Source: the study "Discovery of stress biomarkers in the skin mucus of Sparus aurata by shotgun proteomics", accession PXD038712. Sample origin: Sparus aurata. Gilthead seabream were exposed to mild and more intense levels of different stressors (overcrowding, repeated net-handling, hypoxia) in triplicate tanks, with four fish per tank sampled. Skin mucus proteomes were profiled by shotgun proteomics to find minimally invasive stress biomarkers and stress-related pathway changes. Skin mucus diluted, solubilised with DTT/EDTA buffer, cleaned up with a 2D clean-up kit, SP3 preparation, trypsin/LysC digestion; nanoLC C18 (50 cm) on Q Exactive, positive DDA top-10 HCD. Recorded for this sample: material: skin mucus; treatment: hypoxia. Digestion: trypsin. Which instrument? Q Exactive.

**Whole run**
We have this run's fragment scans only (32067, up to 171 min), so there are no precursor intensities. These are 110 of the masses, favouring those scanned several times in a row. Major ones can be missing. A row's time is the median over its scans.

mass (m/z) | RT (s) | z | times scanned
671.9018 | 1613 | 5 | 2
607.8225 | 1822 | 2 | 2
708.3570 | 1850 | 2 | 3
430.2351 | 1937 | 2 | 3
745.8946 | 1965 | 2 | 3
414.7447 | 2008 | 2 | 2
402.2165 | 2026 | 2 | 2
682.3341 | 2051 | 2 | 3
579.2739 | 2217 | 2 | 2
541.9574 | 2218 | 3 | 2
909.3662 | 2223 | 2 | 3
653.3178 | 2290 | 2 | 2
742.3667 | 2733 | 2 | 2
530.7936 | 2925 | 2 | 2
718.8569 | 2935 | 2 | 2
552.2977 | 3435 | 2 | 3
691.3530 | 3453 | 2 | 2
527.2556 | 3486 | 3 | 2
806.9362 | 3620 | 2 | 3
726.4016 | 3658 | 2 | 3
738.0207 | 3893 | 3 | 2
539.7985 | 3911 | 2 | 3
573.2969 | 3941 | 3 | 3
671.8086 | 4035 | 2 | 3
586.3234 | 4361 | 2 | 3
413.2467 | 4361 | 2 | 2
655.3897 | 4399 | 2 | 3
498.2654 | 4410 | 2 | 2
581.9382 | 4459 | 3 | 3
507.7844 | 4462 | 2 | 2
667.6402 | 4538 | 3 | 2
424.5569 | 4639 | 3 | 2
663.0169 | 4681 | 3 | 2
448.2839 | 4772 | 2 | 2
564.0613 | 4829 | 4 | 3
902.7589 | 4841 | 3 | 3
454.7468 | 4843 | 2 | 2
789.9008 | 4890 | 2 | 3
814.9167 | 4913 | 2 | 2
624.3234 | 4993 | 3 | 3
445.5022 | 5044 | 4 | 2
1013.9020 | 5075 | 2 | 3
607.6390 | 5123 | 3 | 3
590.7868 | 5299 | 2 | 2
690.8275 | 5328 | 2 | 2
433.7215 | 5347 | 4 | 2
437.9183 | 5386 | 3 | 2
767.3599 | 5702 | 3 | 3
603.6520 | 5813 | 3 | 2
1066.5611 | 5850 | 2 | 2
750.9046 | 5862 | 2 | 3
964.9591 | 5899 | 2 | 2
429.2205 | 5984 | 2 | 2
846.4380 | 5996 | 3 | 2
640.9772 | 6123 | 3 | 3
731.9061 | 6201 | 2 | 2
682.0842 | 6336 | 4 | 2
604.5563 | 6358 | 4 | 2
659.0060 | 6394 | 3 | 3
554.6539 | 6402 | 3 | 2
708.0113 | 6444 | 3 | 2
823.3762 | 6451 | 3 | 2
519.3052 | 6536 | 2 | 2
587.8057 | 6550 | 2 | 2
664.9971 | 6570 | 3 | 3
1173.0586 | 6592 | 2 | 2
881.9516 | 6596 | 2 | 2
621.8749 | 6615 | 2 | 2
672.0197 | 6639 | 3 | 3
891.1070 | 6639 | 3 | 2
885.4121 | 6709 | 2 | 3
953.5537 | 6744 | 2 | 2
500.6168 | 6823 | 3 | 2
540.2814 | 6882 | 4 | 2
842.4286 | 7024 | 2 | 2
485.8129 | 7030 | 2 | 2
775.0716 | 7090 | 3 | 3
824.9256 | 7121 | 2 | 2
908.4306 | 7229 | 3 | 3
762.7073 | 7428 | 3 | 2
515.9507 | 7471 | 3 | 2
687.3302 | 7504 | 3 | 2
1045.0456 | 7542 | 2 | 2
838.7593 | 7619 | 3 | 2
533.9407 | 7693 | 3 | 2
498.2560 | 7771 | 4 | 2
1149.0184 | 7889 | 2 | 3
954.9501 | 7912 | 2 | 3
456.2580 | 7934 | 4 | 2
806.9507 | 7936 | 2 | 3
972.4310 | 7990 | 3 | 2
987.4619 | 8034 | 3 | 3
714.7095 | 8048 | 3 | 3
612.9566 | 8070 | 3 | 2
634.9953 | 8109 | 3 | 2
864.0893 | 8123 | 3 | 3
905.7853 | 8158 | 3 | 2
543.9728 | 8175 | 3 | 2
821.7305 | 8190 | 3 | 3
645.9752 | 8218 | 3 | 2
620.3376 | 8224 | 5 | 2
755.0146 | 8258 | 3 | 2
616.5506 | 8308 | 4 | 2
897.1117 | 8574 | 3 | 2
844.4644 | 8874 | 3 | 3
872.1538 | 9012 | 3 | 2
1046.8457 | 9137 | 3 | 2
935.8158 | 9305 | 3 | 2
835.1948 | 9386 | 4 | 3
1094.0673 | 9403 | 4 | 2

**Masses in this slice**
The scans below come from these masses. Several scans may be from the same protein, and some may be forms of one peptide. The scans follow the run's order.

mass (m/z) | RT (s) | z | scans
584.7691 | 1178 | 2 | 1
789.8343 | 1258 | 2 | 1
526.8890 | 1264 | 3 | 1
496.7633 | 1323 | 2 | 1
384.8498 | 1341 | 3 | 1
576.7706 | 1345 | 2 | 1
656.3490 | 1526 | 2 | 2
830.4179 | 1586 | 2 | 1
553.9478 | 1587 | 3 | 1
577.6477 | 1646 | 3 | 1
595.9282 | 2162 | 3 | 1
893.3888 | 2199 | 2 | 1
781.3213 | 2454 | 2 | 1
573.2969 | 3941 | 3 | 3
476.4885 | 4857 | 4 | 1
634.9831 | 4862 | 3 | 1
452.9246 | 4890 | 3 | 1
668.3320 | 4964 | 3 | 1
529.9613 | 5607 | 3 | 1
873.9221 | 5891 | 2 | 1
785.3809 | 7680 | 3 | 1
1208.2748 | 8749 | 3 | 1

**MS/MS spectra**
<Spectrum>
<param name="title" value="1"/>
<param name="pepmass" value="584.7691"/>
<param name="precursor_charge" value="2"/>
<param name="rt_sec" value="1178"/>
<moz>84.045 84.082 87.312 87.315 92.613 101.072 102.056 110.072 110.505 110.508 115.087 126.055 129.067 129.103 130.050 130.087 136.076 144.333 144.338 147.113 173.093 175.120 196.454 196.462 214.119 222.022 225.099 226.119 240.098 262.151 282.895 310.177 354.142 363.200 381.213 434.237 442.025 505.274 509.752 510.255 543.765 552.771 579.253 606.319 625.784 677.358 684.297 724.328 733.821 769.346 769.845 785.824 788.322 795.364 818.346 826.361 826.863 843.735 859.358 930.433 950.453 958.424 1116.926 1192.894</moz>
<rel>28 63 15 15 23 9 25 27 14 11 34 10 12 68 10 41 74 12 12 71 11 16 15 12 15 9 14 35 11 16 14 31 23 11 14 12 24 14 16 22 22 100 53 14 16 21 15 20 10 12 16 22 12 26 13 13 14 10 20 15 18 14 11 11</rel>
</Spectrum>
Putative peptide: EM[+15.9949]RPEEAYK
ID confidence: very strong, 99%
Other candidates: none close
Peak assignments: {"552.771": "precursor-CH4SO^2", "136.076": "imm Y", "147.113": "y1", "129.103": "y1-H2O", "84.082": "imm K-NH3", "130.087": "y1-NH3", "310.177": "y2", "84.045": "imm E-H2O", "795.364": "b7-CH4SO", "102.056": "a1", "510.255": "y4", "859.358": "b7", "724.328": "b6-CH4SO", "958.424": "b8-CH4SO", "381.213": "y3", "788.322": "b6", "363.200": "y3-H2O"}

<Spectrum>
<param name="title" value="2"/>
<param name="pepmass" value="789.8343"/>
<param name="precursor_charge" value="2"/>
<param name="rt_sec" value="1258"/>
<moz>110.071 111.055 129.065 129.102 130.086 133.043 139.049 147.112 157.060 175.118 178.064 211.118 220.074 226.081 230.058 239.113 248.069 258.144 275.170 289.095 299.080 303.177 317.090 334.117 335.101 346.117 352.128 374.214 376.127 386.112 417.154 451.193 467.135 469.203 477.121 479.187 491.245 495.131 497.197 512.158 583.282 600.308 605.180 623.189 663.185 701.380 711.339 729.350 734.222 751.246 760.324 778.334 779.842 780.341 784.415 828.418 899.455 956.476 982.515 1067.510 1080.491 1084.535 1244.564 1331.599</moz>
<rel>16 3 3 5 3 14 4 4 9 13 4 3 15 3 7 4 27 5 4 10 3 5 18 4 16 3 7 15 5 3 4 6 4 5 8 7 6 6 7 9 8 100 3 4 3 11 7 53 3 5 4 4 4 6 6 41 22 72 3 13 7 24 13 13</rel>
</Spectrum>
Putative peptide: C[+57.0215]SSC[+57.0215]QGAVEPEAQR
ID confidence: very strong, 99%
Other candidates: none close
Peak assignments: {"600.308": "y5", "956.476": "y9", "729.350": "y6", "828.418": "y7", "248.069": "b2", "1084.535": "y10", "899.455": "y8", "317.090": "b3-H2O", "335.101": "b3", "374.214": "y3", "220.074": "a2", "133.043": "a1", "175.118": "y1", "1244.564": "y11", "1067.510": "y10-NH3", "1331.599": "y12", "289.095": "int(C[+57.0215]Q)", "477.121": "b4-H2O", "583.282": "y5-NH3", "230.058": "b2-H2O", "711.339": "y6-H2O", "495.131": "b4", "303.177": "y2", "376.127": "int(SC[+57.0215]Q)", "751.246": "b7", "623.189": "b5", "467.135": "a4", "417.154": "int(C[+57.0215]QGA)", "346.117": "int(C[+57.0215]QG)", "663.185": "b6-NH3", "734.222": "b7-NH3", "129.065": "int(GA)", "605.180": "b5-H2O"}

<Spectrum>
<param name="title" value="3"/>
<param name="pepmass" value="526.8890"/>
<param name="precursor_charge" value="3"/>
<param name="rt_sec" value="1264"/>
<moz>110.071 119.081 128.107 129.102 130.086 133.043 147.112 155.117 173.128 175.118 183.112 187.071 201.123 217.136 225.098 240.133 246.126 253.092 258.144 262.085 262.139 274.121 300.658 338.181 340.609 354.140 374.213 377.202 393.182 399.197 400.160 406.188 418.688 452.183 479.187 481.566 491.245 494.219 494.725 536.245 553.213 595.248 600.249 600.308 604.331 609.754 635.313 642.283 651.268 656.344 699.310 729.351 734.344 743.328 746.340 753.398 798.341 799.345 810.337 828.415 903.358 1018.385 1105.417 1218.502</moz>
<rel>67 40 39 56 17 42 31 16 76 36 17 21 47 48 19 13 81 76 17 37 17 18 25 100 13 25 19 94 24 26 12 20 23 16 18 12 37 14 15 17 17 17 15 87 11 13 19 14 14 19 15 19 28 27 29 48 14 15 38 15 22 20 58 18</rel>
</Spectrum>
Same neutral mass as scan 2, in a different charge state and at about the same time. The peaks in common include that scan's y1, y3, y5, y6 and y7.
Putative peptide: C[+57.0215]SSC[+57.0215]QGAVEPEAQR
ID confidence: strong, 90%
Other candidates: none close
Peak assignments: {"600.308": "y5", "133.043": "a1", "175.118": "y1", "300.658": "y5^2", "729.351": "y6", "374.213": "y3", "828.415": "y7"}

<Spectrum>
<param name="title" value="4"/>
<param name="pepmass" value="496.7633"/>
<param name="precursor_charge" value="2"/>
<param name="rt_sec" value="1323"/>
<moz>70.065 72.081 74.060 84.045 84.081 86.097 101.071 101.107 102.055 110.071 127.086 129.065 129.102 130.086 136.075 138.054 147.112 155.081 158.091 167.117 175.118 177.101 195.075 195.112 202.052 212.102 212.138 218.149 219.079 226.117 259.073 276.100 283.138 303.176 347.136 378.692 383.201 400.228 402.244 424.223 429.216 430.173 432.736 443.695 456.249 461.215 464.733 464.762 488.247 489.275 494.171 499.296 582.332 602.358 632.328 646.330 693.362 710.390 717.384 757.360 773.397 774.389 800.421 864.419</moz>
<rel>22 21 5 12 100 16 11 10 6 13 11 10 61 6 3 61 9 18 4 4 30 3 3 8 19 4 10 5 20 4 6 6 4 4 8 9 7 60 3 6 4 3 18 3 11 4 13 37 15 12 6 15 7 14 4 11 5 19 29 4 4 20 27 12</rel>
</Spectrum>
Putative peptide: KM[+15.9949]DLSQVR
ID confidence: very strong, 99%
Other candidates: none close
Peak assignments: {"84.081": "imm K-NH3", "464.762": "precursor-CH4SO^2", "175.118": "y1", "717.384": "y6", "800.421": "y7-CH4SO", "72.081": "imm V", "86.097": "imm L/I", "488.247": "precursor-NH3^2", "602.358": "y5", "84.045": "imm Q-NH3", "489.275": "y4", "864.419": "y7", "101.071": "imm Q", "212.138": "b2-CH4SO", "101.107": "a1", "158.091": "y1-NH3", "402.244": "y3"}
Further peaks fit a co-eluting peptide: AM[+15.9949]QM[+15.9949]VPQR/2 at m/z 496.74, with b2 219.079, y2 303.176, b3 347.136, y3 400.228, b4 494.171, y4 499.296, y5 646.330, y6 774.389

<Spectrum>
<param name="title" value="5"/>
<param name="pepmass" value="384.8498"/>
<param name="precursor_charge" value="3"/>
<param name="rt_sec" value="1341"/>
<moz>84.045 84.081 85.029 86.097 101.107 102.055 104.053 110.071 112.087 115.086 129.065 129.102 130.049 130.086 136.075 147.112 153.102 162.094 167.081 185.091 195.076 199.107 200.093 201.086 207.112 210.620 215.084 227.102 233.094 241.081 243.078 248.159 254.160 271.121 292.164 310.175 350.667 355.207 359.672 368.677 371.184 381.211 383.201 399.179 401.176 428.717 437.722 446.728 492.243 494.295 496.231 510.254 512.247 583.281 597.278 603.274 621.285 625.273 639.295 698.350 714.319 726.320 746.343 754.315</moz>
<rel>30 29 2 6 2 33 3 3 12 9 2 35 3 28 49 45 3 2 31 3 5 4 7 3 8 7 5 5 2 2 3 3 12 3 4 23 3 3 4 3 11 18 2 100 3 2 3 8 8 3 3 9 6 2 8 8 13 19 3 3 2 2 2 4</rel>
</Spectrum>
Against scan 1, the neutral mass is about 16.00 Da lighter. Shared peaks include that scan's y1, y2, y3 and y4.
Putative peptide: EMRPEEAYK
ID confidence: very strong, 99%
Other candidates: none close
Peak assignments: {"399.179": "b3-H2O", "136.075": "imm Y", "147.112": "y1", "129.102": "y1-H2O", "102.055": "a1", "84.045": "imm E-H2O", "84.081": "imm K-NH3", "130.086": "y1-NH3", "310.175": "y2", "625.273": "b5-H2O", "381.211": "y3", "621.285": "y5-H2O", "254.160": "int(RP)", "112.087": "imm R-NH3", "510.254": "y4", "492.243": "y4-H2O", "446.728": "y7^2", "200.093": "b3-H2O^2", "512.247": "y8^2", "227.102": "int(PE)", "199.107": "int(PE-CO)", "359.672": "y6-H2O^2", "292.164": "y2-H2O", "754.315": "b6-H2O", "496.231": "b4-H2O", "639.295": "y5", "104.053": "imm M", "243.078": "b2-H2O", "368.677": "y6^2", "437.722": "y7-H2O^2", "201.086": "int(EA)", "101.107": "imm K", "383.201": "int(RPE)", "233.094": "a2"}

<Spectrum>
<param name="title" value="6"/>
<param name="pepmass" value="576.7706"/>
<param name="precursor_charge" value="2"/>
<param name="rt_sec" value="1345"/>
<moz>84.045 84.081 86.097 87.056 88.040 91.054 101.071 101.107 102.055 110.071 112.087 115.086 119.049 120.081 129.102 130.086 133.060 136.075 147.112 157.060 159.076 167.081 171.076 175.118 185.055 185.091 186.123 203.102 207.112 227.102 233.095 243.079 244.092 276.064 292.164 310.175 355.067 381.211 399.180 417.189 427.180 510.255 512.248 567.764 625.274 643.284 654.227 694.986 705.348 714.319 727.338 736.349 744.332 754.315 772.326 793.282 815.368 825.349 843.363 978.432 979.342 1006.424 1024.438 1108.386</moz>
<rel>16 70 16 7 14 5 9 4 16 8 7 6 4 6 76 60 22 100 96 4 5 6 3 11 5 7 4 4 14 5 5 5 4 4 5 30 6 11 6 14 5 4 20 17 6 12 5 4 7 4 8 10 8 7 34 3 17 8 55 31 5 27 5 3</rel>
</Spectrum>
The same neutral mass as scan 5, at another charge and at about the same time. The peaks in common include that scan's y1, y2, y3, y4 and y8^2.
Putative peptide: EMRPEEAYK
ID confidence: very strong, 99%
Other candidates: none close
Peak assignments: {"136.075": "imm Y", "147.112": "y1", "129.102": "y1-H2O", "84.081": "imm K-NH3", "130.086": "y1-NH3", "843.363": "b7", "772.326": "b6", "978.432": "a8", "310.175": "y2", "1006.424": "b8", "512.248": "y8^2", "815.368": "a7", "567.764": "precursor-H2O^2", "84.045": "imm E-H2O", "102.055": "a1", "417.189": "b3", "643.284": "b5", "381.211": "y3", "736.349": "y6", "825.349": "b7-H2O", "744.332": "a6", "754.315": "b6-H2O", "112.087": "imm R-NH3", "625.274": "b5-H2O", "399.180": "b3-H2O", "233.095": "a2", "227.102": "int(PE)", "292.164": "y2-H2O", "243.079": "b2-H2O", "427.180": "int(PEEA)", "101.107": "imm K", "510.255": "y4"}

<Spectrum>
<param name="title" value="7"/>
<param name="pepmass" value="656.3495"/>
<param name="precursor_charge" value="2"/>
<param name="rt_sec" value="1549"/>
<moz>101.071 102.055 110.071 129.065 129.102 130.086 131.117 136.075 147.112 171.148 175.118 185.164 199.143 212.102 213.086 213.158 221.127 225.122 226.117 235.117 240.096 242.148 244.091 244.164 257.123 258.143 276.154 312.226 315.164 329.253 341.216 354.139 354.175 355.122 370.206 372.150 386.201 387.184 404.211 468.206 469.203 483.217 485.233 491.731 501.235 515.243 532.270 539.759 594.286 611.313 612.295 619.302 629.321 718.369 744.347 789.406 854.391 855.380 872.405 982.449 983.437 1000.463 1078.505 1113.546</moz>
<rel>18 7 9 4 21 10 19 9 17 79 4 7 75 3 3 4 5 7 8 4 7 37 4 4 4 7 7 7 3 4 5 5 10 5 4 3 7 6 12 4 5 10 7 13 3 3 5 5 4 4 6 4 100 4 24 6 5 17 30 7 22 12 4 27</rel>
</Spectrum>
Putative peptide: VVLQQDPQQEK
ID confidence: very strong, 99%
Other candidates: none close
Peak assignments: {"629.321": "y5", "171.148": "a2", "199.143": "b2", "242.148": "int(LQ)", "872.405": "y7", "1113.546": "y9", "744.347": "y6", "983.437": "y8-NH3", "129.102": "y1-H2O", "101.071": "imm Q", "855.380": "y7-NH3", "147.112": "y1", "491.731": "y8-H2O^2", "1000.463": "y8", "404.211": "y3", "354.175": "int(PQQ)", "483.217": "int(PQQE)", "130.086": "y1-NH3", "226.117": "int(PQ)", "312.226": "b3", "485.233": "int(LQQD)", "185.164": "int(VL-CO)", "276.154": "y2", "258.143": "y2-H2O", "386.201": "y3-H2O", "102.055": "imm E", "982.449": "y8-H2O", "612.295": "y5-NH3", "387.184": "y3-NH3", "854.391": "y7-H2O", "532.270": "y4", "341.216": "int(VLQ)", "469.203": "int(QQDP)", "611.313": "y5-H2O", "257.123": "int(QQ)", "370.206": "int(LQQ)", "213.158": "int(VL)", "244.091": "int(QD)", "515.243": "y4-NH3", "315.164": "y5^2", "372.150": "int(QQD)", "213.086": "int(DP)"}

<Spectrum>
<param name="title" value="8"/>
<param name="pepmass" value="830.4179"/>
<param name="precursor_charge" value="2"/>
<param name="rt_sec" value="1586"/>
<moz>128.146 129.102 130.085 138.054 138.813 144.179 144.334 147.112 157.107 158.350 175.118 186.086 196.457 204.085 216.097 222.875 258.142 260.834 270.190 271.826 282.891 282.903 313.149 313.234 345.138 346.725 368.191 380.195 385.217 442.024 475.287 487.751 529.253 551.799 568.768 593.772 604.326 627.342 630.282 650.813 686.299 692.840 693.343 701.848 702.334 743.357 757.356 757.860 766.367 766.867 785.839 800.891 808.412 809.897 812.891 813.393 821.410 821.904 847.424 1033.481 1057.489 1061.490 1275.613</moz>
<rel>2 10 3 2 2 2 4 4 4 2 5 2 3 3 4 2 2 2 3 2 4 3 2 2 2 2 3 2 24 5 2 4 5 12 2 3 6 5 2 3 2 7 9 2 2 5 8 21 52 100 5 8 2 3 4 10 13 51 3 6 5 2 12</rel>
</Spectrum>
Putative peptide: RLDLEGERSAQEEK
ID confidence: strong, 90%
Other candidates: none close
Peak assignments: {"821.904": "precursor-NH3^2", "385.217": "b3", "821.410": "precursor-H2O^2", "1275.613": "y11", "129.102": "y1-H2O", "693.343": "b12^2 isotope", "757.356": "b13^2", "692.840": "b12^2", "1033.481": "y9", "627.342": "b5", "743.357": "y13-H2O^2", "147.112": "y1", "847.424": "y7", "270.190": "b2", "368.191": "b3-NH3", "130.085": "y1-NH3", "258.142": "y2-H2O"}

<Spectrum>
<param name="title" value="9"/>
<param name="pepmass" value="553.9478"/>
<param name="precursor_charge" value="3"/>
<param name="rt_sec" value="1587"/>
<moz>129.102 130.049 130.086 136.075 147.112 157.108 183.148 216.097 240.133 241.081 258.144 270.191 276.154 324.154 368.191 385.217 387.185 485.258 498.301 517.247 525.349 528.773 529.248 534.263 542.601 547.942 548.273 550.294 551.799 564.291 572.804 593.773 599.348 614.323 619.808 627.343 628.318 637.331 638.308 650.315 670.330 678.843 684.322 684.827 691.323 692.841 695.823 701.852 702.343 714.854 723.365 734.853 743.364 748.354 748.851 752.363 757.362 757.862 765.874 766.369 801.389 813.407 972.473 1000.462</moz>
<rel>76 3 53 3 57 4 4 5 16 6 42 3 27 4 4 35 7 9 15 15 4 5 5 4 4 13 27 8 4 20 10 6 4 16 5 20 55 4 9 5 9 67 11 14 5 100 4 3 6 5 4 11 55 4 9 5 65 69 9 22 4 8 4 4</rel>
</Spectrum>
Same neutral mass as scan 8, in a different charge state and at about the same time. Shared peaks include scan 8's b2, b3, b5, b12^2, b13^2 and y1.
Putative peptide: RLDLEGERSAQEEK
ID confidence: very strong, 99%
Other candidates: none close
Peak assignments: {"692.841": "b12^2", "129.102": "y1-H2O", "757.862": "b13^2 isotope", "757.362": "b13^2", "147.112": "y1", "628.318": "b11^2", "743.364": "y13-H2O^2", "130.086": "y1-NH3", "258.144": "y2-H2O", "385.217": "b3", "548.273": "precursor-NH3^3", "276.154": "y2", "627.343": "b5", "564.291": "b10^2", "498.301": "b4", "517.247": "y9^2", "684.827": "b12-NH3^2 isotope", "547.942": "precursor-H2O^3", "684.322": "b12-NH3^2", "748.851": "b13-NH3^2", "638.308": "y11^2", "485.258": "b8^2", "813.407": "b7", "387.185": "y3-H2O", "619.808": "b11-NH3^2", "691.323": "y6", "752.363": "y13^2", "528.773": "b9^2", "368.191": "b3-NH3", "599.348": "a5", "748.354": "b13-H2O^2", "695.823": "y12^2", "270.191": "b2"}

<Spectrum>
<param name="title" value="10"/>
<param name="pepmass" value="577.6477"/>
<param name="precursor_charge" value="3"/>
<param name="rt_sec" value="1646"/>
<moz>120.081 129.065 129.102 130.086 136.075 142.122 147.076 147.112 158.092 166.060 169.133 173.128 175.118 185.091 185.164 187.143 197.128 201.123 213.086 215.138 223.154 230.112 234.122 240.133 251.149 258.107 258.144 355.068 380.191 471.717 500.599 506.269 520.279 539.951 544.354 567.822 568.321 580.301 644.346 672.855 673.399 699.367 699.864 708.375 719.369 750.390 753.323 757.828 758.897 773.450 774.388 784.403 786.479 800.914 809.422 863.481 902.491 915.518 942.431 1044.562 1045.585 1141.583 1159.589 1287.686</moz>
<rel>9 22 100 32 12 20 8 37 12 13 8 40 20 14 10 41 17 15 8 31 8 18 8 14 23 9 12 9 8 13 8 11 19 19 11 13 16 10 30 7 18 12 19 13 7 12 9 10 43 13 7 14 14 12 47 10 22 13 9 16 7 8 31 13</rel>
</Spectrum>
Putative peptide: ITTQKDEEIERLQK
ID confidence: very strong, 99%
Other candidates: none close
Peak assignments: {"129.102": "y1-H2O", "809.422": "y13^2", "758.897": "y12^2", "187.143": "a2", "147.112": "y1", "130.086": "y1-NH3", "215.138": "b2", "1159.589": "y9", "644.346": "y10^2", "699.864": "y11-NH3^2", "539.951": "y13^3", "673.399": "y5", "230.112": "int(TQ)", "197.128": "b2-H2O", "1044.562": "y8", "786.479": "y6", "784.403": "b13-NH3^2", "708.375": "y11^2", "915.518": "y7", "1287.686": "y10", "800.914": "y13-NH3^2", "699.367": "y11-H2O^2", "750.390": "y12-NH3^2", "258.144": "y2-NH3", "506.269": "y12^3", "544.354": "y4", "580.301": "y9^2", "1141.583": "y9-H2O"}

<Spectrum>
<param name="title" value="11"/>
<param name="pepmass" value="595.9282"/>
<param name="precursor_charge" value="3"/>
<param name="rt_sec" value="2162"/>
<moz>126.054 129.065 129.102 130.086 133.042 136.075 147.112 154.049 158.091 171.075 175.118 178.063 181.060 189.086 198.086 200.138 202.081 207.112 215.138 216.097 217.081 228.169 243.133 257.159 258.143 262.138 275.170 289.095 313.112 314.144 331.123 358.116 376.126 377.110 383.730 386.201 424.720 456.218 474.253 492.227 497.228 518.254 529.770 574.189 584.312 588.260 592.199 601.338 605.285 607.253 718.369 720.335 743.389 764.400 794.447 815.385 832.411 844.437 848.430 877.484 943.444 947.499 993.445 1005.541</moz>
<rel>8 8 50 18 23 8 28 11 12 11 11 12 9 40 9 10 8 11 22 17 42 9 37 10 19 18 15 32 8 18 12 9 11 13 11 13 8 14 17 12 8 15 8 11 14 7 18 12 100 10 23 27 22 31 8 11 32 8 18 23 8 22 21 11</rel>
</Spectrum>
Putative peptide: SEC[+57.0215]QSFSQNISNEQK
ID confidence: very strong, 99%
Other candidates: none close
Peak assignments: {"605.285": "y5", "129.102": "y1-H2O", "217.081": "b2", "189.086": "a2", "832.411": "y7", "147.112": "y1", "718.369": "y6", "133.042": "imm C(cam)", "258.143": "y2-NH3", "592.199": "b5", "130.086": "y1-NH3", "275.170": "y2", "518.254": "y4", "377.110": "b3", "386.201": "y3-H2O", "331.123": "int(SNE)", "376.126": "int(C[+57.0215]QS)", "574.189": "b5-H2O", "815.385": "y7-NH3", "257.159": "y2-H2O", "358.116": "int(C[+57.0215]QS-H2O)", "313.112": "int(SNE-H2O)", "943.444": "y8-NH3", "588.260": "y5-NH3"}
Further peaks fit a co-eluting peptide: NAQLYQQAVR/2 at m/z 595.82, with y1 175.118, b3 314.144, y5 601.338, y6 764.400, y7 877.484, y8 1005.541

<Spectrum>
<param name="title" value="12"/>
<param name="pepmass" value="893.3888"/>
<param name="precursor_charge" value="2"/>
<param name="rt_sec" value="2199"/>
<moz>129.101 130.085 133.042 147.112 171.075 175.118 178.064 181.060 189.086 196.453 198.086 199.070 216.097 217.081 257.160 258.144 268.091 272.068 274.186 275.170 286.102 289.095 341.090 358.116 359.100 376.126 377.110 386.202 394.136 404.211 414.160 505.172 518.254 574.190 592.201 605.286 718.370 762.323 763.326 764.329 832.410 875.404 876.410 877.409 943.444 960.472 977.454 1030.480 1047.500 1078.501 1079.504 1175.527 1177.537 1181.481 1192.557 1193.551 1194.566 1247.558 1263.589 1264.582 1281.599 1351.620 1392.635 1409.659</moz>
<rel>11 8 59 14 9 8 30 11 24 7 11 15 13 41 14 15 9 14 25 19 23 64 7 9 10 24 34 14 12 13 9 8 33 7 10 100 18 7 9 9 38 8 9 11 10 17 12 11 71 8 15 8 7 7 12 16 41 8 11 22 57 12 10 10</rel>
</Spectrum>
The same neutral mass as scan 11, in a different charge state. Recurring here: scan 11's b3, b5, y1, y2, y4, y5, y6 and y7.
Putative peptide: SEC[+57.0215]QSFSQNISNEQK
ID confidence: very strong, 99%
Other candidates: none close
Peak assignments: {"605.286": "y5", "1047.500": "y9", "289.095": "int(C[+57.0215]Q)", "133.042": "imm C(cam)", "1281.599": "y11", "217.081": "b2", "1194.566": "y10", "832.410": "y7", "377.110": "b3", "518.254": "y4", "189.086": "a2", "376.126": "int(C[+57.0215]QS)", "1264.582": "y11-NH3", "275.170": "y2", "718.370": "y6", "960.472": "y8", "258.144": "y2-NH3", "199.070": "b2-H2O", "147.112": "y1", "386.202": "y3-H2O", "257.160": "y2-H2O", "404.211": "y3", "216.097": "int(QS)", "198.086": "int(QS-H2O)", "1030.480": "y9-NH3", "1263.589": "y11-H2O", "129.101": "y1-H2O", "359.100": "b3-H2O", "943.444": "y8-NH3", "1409.659": "y12", "592.201": "b5", "1392.635": "y12-NH3", "358.116": "int(C[+57.0215]QS-H2O)", "505.172": "b4", "130.085": "y1-NH3", "1177.537": "y10-NH3", "574.190": "b5-H2O", "1181.481": "b10"}

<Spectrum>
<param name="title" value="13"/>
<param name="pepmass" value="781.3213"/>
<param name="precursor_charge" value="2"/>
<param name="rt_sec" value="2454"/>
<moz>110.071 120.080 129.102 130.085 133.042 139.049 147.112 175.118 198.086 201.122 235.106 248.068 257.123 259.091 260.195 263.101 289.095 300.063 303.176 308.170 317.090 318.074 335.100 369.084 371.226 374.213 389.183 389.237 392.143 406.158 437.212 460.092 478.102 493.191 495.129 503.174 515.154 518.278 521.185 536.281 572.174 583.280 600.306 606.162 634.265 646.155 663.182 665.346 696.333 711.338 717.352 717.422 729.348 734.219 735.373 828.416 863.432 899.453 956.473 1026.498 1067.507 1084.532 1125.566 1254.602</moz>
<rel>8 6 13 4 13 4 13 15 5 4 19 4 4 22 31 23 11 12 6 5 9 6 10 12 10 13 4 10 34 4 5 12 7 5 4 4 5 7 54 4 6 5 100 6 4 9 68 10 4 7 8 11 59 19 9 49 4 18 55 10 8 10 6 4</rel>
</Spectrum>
Putative peptide: C[+57.0215]SSC[+57.0215]Q[-17.0265]GAVEPEAQR
ID confidence: very weak, 35%
Other candidates: none close
Peak assignments: {"600.306": "y5", "663.182": "b6", "729.348": "y6", "956.473": "y9", "828.416": "y7", "734.219": "b7", "899.453": "y8", "175.118": "y1", "374.213": "y3", "133.042": "a1", "335.100": "b3", "646.155": "b6-NH3", "317.090": "b3-H2O", "1067.507": "y10", "711.338": "y6-H2O", "606.162": "b5", "303.176": "y2", "583.280": "y5-NH3", "248.068": "b2", "495.129": "b4"}

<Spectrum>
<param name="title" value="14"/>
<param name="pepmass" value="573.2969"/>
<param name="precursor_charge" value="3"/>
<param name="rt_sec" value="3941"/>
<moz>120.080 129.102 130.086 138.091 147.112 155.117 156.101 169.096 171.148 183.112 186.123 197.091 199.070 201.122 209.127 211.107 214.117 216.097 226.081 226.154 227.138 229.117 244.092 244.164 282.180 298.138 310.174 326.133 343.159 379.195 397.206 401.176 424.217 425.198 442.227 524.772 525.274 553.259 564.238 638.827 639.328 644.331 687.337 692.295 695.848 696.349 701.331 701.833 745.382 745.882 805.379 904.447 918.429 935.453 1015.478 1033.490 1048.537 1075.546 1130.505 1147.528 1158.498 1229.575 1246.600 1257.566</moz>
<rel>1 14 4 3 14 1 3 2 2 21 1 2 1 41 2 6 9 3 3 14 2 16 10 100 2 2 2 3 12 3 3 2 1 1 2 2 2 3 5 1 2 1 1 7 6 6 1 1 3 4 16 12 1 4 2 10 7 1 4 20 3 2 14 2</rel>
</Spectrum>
Putative peptide: EVVNEVLQYREDPK
ID confidence: very strong, 99%
Other candidates: none close
Peak assignments: {"244.164": "y2", "201.122": "a2", "229.117": "b2", "147.112": "y1", "226.154": "y2-H2O", "129.102": "y1-H2O", "343.159": "int(VNE)", "244.092": "int(NE)", "214.117": "int(VN)", "1048.537": "y8", "211.107": "b2-H2O", "696.349": "y11^2 isotope", "695.848": "y11^2", "564.238": "int(YRED)", "745.882": "y12^2 isotope", "935.453": "y7", "130.086": "y1-NH3", "216.097": "int(NE-CO)", "553.259": "b5-H2O", "745.382": "y12^2", "226.081": "int(NE-H2O)", "310.174": "b3-H2O", "639.328": "y10^2 isotope", "525.274": "y8^2 isotope", "524.772": "y8^2", "401.176": "int(RED)", "227.138": "y2-NH3", "442.227": "b4", "638.827": "y10^2", "687.337": "y11-NH3^2", "644.331": "y5", "424.217": "b4-H2O", "186.123": "int(VN-CO)", "425.198": "b4-NH3", "918.429": "y7-NH3"}

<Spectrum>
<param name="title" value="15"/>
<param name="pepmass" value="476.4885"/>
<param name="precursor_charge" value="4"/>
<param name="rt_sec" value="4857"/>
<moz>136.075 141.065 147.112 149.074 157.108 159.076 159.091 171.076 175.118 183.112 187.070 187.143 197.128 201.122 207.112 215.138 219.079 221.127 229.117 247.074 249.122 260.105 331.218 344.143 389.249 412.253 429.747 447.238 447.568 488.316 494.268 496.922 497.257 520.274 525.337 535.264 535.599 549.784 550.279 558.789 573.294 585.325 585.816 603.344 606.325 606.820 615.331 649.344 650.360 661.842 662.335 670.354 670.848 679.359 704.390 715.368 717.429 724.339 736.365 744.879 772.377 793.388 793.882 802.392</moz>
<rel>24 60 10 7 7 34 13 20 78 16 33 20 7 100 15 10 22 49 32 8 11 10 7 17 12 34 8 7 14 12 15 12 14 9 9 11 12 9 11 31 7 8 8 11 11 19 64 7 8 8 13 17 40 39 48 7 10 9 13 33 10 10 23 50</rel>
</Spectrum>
Putative peptide: ADLDMQLEELERERR
ID confidence: very strong, 99%
Other candidates: none close
Peak assignments: {"201.122": "int(DL-CO)", "175.118": "y1", "615.331": "y9^2", "802.392": "y12^2", "670.848": "y10-NH3^2", "679.359": "y10^2", "159.076": "a2", "187.070": "b2", "744.879": "y11^2", "229.117": "int(DL)", "558.789": "y8^2", "793.882": "y12-NH3^2", "219.079": "int(DM-CO)", "606.820": "y9-NH3^2", "670.354": "y10-H2O^2", "344.143": "int(DLD)", "494.268": "y7^2", "497.257": "y11^3 isotope", "736.365": "y11-NH3^2", "535.599": "y12^3 isotope", "496.922": "y11^3", "550.279": "y8-NH3^2", "606.325": "y9-H2O^2", "535.264": "y12^3", "260.105": "int(MQ)", "793.388": "y12-H2O^2", "549.784": "y8-H2O^2", "247.074": "int(DM)", "429.747": "y6^2", "331.218": "y2", "157.108": "y1-H2O"}

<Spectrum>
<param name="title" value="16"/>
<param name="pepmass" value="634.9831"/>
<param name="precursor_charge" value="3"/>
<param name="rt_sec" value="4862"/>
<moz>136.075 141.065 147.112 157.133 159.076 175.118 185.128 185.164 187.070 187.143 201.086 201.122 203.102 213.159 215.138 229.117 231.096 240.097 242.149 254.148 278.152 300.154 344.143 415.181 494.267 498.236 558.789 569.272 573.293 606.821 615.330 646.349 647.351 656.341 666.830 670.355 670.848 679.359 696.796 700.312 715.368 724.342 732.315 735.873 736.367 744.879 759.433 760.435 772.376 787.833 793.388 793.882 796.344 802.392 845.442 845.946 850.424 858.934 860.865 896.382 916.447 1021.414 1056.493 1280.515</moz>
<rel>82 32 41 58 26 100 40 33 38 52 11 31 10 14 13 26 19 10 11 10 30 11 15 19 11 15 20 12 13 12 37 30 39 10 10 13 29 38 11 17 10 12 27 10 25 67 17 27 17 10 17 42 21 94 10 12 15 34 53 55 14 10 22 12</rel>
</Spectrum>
The same neutral mass as scan 15, in a different charge state and at about the same time. Recurring here: that scan's b2, y1, y7^2, y8^2, y9^2, y10^2, y11^2 and y12^2.
Putative peptide: ADLDMQLEELERERR
ID confidence: very strong, 99%
Other candidates: none close
Peak assignments: {"175.118": "y1", "802.392": "y12^2", "744.879": "y11^2", "793.882": "y12-NH3^2", "679.359": "y10^2", "187.070": "b2", "615.330": "y9^2", "858.934": "y13^2", "670.848": "y10-NH3^2", "159.076": "a2", "736.367": "y11-NH3^2", "558.789": "y8^2", "415.181": "b4", "793.388": "y12-H2O^2", "344.143": "int(DLD)", "850.424": "y13-NH3^2", "916.447": "y14^2", "670.355": "y10-H2O^2", "606.821": "y9-NH3^2", "494.267": "y7^2", "300.154": "b3", "735.873": "y11-H2O^2"}

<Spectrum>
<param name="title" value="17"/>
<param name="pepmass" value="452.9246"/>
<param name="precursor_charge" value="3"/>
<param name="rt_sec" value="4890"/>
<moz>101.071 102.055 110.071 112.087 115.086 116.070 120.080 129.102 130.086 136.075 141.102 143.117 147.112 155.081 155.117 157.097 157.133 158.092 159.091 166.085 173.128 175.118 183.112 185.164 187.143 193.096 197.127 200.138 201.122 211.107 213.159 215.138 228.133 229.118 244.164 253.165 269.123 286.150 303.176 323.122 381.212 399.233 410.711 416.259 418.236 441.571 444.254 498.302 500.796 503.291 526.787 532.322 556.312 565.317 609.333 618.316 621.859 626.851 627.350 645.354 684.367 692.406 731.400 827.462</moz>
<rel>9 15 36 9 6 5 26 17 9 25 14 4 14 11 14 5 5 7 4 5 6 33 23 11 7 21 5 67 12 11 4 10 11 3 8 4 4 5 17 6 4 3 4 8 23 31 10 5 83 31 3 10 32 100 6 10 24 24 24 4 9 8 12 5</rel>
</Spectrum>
Putative peptide: NLELRLDSLQR
ID confidence: very strong, 99%
Other candidates: none close
Peak assignments: {"565.317": "y9^2", "500.796": "y8^2", "200.138": "a2", "175.118": "y1", "556.312": "y9-H2O^2", "503.291": "y4", "621.859": "y10^2", "183.112": "int(SL-H2O)", "303.176": "y2", "102.055": "imm E", "201.122": "int(SL)", "731.400": "y6", "211.107": "b2-NH3", "228.133": "b2", "444.254": "y7^2", "618.316": "y5", "101.071": "imm Q", "112.087": "imm R-NH3", "416.259": "y3", "158.092": "y1-NH3", "609.333": "b5-NH3", "173.128": "int(SL-CO)", "498.302": "int(LRLD)", "286.150": "y2-NH3", "229.118": "int(LD)", "399.233": "y3-NH3"}

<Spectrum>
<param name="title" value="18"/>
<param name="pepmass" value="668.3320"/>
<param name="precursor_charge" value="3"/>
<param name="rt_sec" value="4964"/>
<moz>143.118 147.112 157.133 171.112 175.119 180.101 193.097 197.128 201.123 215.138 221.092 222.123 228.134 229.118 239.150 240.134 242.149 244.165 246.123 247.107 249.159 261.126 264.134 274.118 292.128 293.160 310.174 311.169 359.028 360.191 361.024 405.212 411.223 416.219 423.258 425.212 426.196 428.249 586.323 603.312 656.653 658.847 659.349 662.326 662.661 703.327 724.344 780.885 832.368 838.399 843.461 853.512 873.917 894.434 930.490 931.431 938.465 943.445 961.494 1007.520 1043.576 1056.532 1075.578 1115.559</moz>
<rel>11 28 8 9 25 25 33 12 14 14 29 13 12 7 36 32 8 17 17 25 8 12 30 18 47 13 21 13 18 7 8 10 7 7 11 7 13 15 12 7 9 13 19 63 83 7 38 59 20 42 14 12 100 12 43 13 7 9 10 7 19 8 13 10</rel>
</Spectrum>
Putative peptide: QKADLDMQLEELERER
ID confidence: strong, 90%
Other candidates: none close
Peak assignments: {"873.917": "y14^2", "662.661": "precursor-NH3^3", "662.326": "precursor-H2O^3", "780.885": "y12^2", "838.399": "y13^2", "724.344": "y11^2", "239.150": "b2-H2O", "240.134": "b2-NH3", "175.119": "y1", "428.249": "int(KADL)", "201.123": "int(DL-CO)", "222.123": "y3-NH3^2", "311.169": "b3-NH3", "426.196": "b4-NH3", "943.445": "y7-NH3", "242.149": "int(QL)", "1056.532": "y8-NH3", "416.219": "y6^2", "425.212": "b4-H2O", "229.118": "int(DL)"}

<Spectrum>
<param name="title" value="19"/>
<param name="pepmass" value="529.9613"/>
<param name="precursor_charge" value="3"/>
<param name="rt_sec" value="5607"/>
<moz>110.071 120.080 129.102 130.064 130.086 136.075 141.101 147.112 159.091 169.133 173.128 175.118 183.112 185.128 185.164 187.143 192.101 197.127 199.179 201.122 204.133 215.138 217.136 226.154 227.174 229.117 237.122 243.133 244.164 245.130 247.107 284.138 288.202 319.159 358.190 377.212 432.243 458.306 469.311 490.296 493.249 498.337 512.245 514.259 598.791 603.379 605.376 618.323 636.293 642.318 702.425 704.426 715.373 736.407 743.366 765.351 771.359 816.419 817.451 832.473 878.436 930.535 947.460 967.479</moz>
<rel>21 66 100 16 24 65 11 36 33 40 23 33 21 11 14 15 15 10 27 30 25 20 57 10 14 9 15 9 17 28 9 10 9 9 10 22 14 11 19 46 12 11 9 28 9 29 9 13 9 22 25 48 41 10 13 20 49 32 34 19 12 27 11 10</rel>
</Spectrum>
Putative peptide: RELDQELTILTTR
ID confidence: very strong, 99%
Other candidates: none close
Peak assignments: {"771.359": "b6", "704.426": "y6", "490.296": "y4", "175.118": "y1", "603.379": "y5", "514.259": "b4", "642.318": "b5", "377.212": "y3", "743.366": "a6", "493.249": "b8^2", "967.479": "b8-H2O"}
Further peaks fit a co-eluting peptide: KLDGFPLLR/2 at m/z 529.82, with y2 288.202, y4 498.337, y6 702.425, y7 817.451, y8 930.535

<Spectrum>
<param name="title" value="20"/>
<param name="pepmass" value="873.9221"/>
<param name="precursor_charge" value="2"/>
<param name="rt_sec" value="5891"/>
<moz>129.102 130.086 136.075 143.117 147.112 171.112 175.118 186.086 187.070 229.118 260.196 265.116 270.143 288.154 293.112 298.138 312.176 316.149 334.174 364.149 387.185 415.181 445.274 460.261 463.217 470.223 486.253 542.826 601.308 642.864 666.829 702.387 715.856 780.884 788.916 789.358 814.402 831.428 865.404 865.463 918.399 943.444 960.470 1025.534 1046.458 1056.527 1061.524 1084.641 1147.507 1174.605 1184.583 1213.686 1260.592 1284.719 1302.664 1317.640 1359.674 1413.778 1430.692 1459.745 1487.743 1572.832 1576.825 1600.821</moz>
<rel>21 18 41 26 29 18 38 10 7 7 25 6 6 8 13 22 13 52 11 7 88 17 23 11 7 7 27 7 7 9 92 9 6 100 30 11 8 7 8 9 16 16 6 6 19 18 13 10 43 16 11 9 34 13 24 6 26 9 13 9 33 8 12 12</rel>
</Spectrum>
Compared with scan 15, this peptide measures about 156.10 Da lighter. Shared peaks include that scan's b2 and y1. Moved by the same mass, divided by the ion's charge: scan 15's y10^2 to 601.308 (y9^2 here), y11^2 to 666.829 (y10^2 here).
Putative peptide: ADLDMQLEELERER
ID confidence: very strong, 99%
Other candidates: none close
Peak assignments: {"780.884": "y12^2", "666.829": "y10^2", "387.185": "a4", "175.118": "y1", "1056.527": "y8-NH3", "415.181": "b4", "943.444": "y7-NH3", "1184.583": "y9-NH3", "460.261": "y3", "702.387": "y5", "865.404": "precursor-NH3^2", "814.402": "y6-NH3", "187.070": "b2", "601.308": "y9^2", "831.428": "y6", "960.470": "y7"}
Further peaks fit a co-eluting peptide: AVYEAELRELQGQIK/2 at m/z 873.97, with y1 147.112, b2 171.112, y2 260.196, b3 334.174, y4 445.274, b4 463.217, b9 1061.524, y9 1084.641, b10 1174.605, y10 1213.686, y11 1284.719, b11 1302.664, b13 1487.743, y13 1576.825, b14 1600.821

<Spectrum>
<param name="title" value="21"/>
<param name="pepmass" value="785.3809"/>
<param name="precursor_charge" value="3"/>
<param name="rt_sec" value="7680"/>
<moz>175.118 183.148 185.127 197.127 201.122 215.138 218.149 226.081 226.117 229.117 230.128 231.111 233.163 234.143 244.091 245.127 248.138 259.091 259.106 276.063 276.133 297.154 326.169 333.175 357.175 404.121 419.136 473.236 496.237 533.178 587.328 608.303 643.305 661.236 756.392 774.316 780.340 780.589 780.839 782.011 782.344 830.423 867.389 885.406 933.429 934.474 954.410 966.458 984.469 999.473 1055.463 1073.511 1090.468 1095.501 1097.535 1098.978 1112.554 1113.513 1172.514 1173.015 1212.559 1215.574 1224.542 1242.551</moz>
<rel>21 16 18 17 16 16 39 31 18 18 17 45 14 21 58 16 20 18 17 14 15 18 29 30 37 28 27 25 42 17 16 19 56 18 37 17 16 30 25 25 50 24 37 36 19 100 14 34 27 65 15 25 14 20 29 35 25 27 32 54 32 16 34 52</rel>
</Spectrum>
Putative peptide: ENVEREQVEEINELFYDAK
ID confidence: strong, 90%
Other candidates: none close
Peak assignments: {"999.473": "y8", "244.091": "b2", "643.305": "y5", "1242.551": "b10", "496.237": "y4", "218.149": "y2", "867.389": "b7-H2O", "357.175": "int(EQV)", "756.392": "y6", "885.406": "b7", "1224.542": "b10-H2O", "966.458": "b8-H2O", "226.081": "b2-H2O", "333.175": "y3", "984.469": "b8", "1113.513": "b9", "1112.554": "y9", "1095.501": "b9-H2O", "201.122": "y2-NH3"}

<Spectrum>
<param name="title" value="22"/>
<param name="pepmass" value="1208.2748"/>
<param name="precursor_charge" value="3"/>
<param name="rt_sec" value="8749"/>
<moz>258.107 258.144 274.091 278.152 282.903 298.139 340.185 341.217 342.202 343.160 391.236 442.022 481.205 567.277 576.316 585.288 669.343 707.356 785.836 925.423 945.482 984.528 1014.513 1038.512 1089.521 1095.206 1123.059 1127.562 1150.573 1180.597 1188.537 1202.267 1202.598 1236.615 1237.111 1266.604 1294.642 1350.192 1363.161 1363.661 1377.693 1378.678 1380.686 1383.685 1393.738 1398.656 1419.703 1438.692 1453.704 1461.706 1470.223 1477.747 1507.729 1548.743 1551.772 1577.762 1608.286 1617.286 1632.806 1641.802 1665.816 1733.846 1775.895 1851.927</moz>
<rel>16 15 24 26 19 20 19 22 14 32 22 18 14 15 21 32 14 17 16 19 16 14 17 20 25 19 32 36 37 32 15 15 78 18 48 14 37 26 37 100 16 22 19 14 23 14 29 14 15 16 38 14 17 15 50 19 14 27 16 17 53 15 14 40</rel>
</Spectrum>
Putative peptide: EIVQDVTLHDLDVANARPQGGQDILSMMGQLMK
ID confidence: very strong, 99%
Other candidates: none close
Peak assignments: {"1363.661": "y25^2 isotope", "1202.598": "precursor-NH3^3", "1237.111": "y23^2", "1470.223": "y27^2", "1363.161": "y25^2", "1294.642": "y24^2", "1150.573": "b10", "1127.562": "y31^3", "1123.059": "y21^2", "343.160": "int(VQD)", "585.288": "b5", "1419.703": "y26^2", "278.152": "y2", "391.236": "y3", "1378.678": "b12", "341.217": "int(IVQ)", "576.316": "y5", "1038.512": "y9", "925.423": "y8", "1236.615": "b23^2", "707.356": "y6", "945.482": "b17^2", "1461.706": "y27-NH3^2", "1632.806": "y30-NH3^2", "1202.267": "precursor-H2O^3", "567.277": "b5-H2O", "1733.846": "b16", "1477.747": "b13", "1608.286": "b30-NH3^2", "1266.604": "y11", "481.205": "int(HDLD)", "342.202": "b3"}

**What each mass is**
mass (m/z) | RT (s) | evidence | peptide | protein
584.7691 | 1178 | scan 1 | EM[+15.9949]RPEEAYK | PPL
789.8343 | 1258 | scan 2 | C[+57.0215]SSC[+57.0215]QGAVEPEAQR | TES
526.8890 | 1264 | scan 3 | C[+57.0215]SSC[+57.0215]QGAVEPEAQR | TES
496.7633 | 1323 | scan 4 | KM[+15.9949]DLSQVR | PPL
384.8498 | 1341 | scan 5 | EMRPEEAYK | PPL
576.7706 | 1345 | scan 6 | EMRPEEAYK | PPL
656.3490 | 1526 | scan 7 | VVLQQDPQQEK | PPL
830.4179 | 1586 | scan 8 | RLDLEGERSAQEEK | PPL
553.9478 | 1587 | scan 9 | RLDLEGERSAQEEK | PPL
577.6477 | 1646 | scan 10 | ITTQKDEEIERLQK | PPL
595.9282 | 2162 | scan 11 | SEC[+57.0215]QSFSQNISNEQK | PPL
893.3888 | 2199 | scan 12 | SEC[+57.0215]QSFSQNISNEQK | PPL
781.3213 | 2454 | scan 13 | C[+57.0215]SSC[+57.0215]Q[-17.0265]GAVEPEAQR (only a guess) | TES, if the peptide is right
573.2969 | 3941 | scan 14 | EVVNEVLQYREDPK | PPL
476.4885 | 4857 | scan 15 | ADLDMQLEELERERR | PPL
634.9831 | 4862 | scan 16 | ADLDMQLEELERERR | PPL
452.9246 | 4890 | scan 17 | NLELRLDSLQR | PPL
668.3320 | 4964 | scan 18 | QKADLDMQLEELERER | PPL
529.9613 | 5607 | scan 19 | RELDQELTILTTR | PPL
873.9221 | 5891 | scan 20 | ADLDMQLEELERER | PPL
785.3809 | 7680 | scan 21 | ENVEREQVEEINELFYDAK | RUVBL1
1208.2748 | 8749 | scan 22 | EIVQDVTLHDLDVANARPQGGQDILSMMGQLMK | RUVBL1

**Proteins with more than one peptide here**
- Scans 1, 4, 5, 6, 7, 8, 9, 10, 11, 12, 14, 15, 16, 17, 18, 19 and 20: 12 peptides of Periplakin (PPL, A0A671V0I1). These scans cover residues 1291-1304, 1323-1336, 1341-1348, 1367-1381, 1396-1412, 1448-1458, 1533-1545, 1609-1619, 1627-1640 and 1670-1678 of its 1758 residues.
- Scans 21 and 22: 2 peptides of RuvB-like helicase (RUVBL1, A0A671W2D9). These scans cover residues 284-316 and 474-492 of its 507 residues.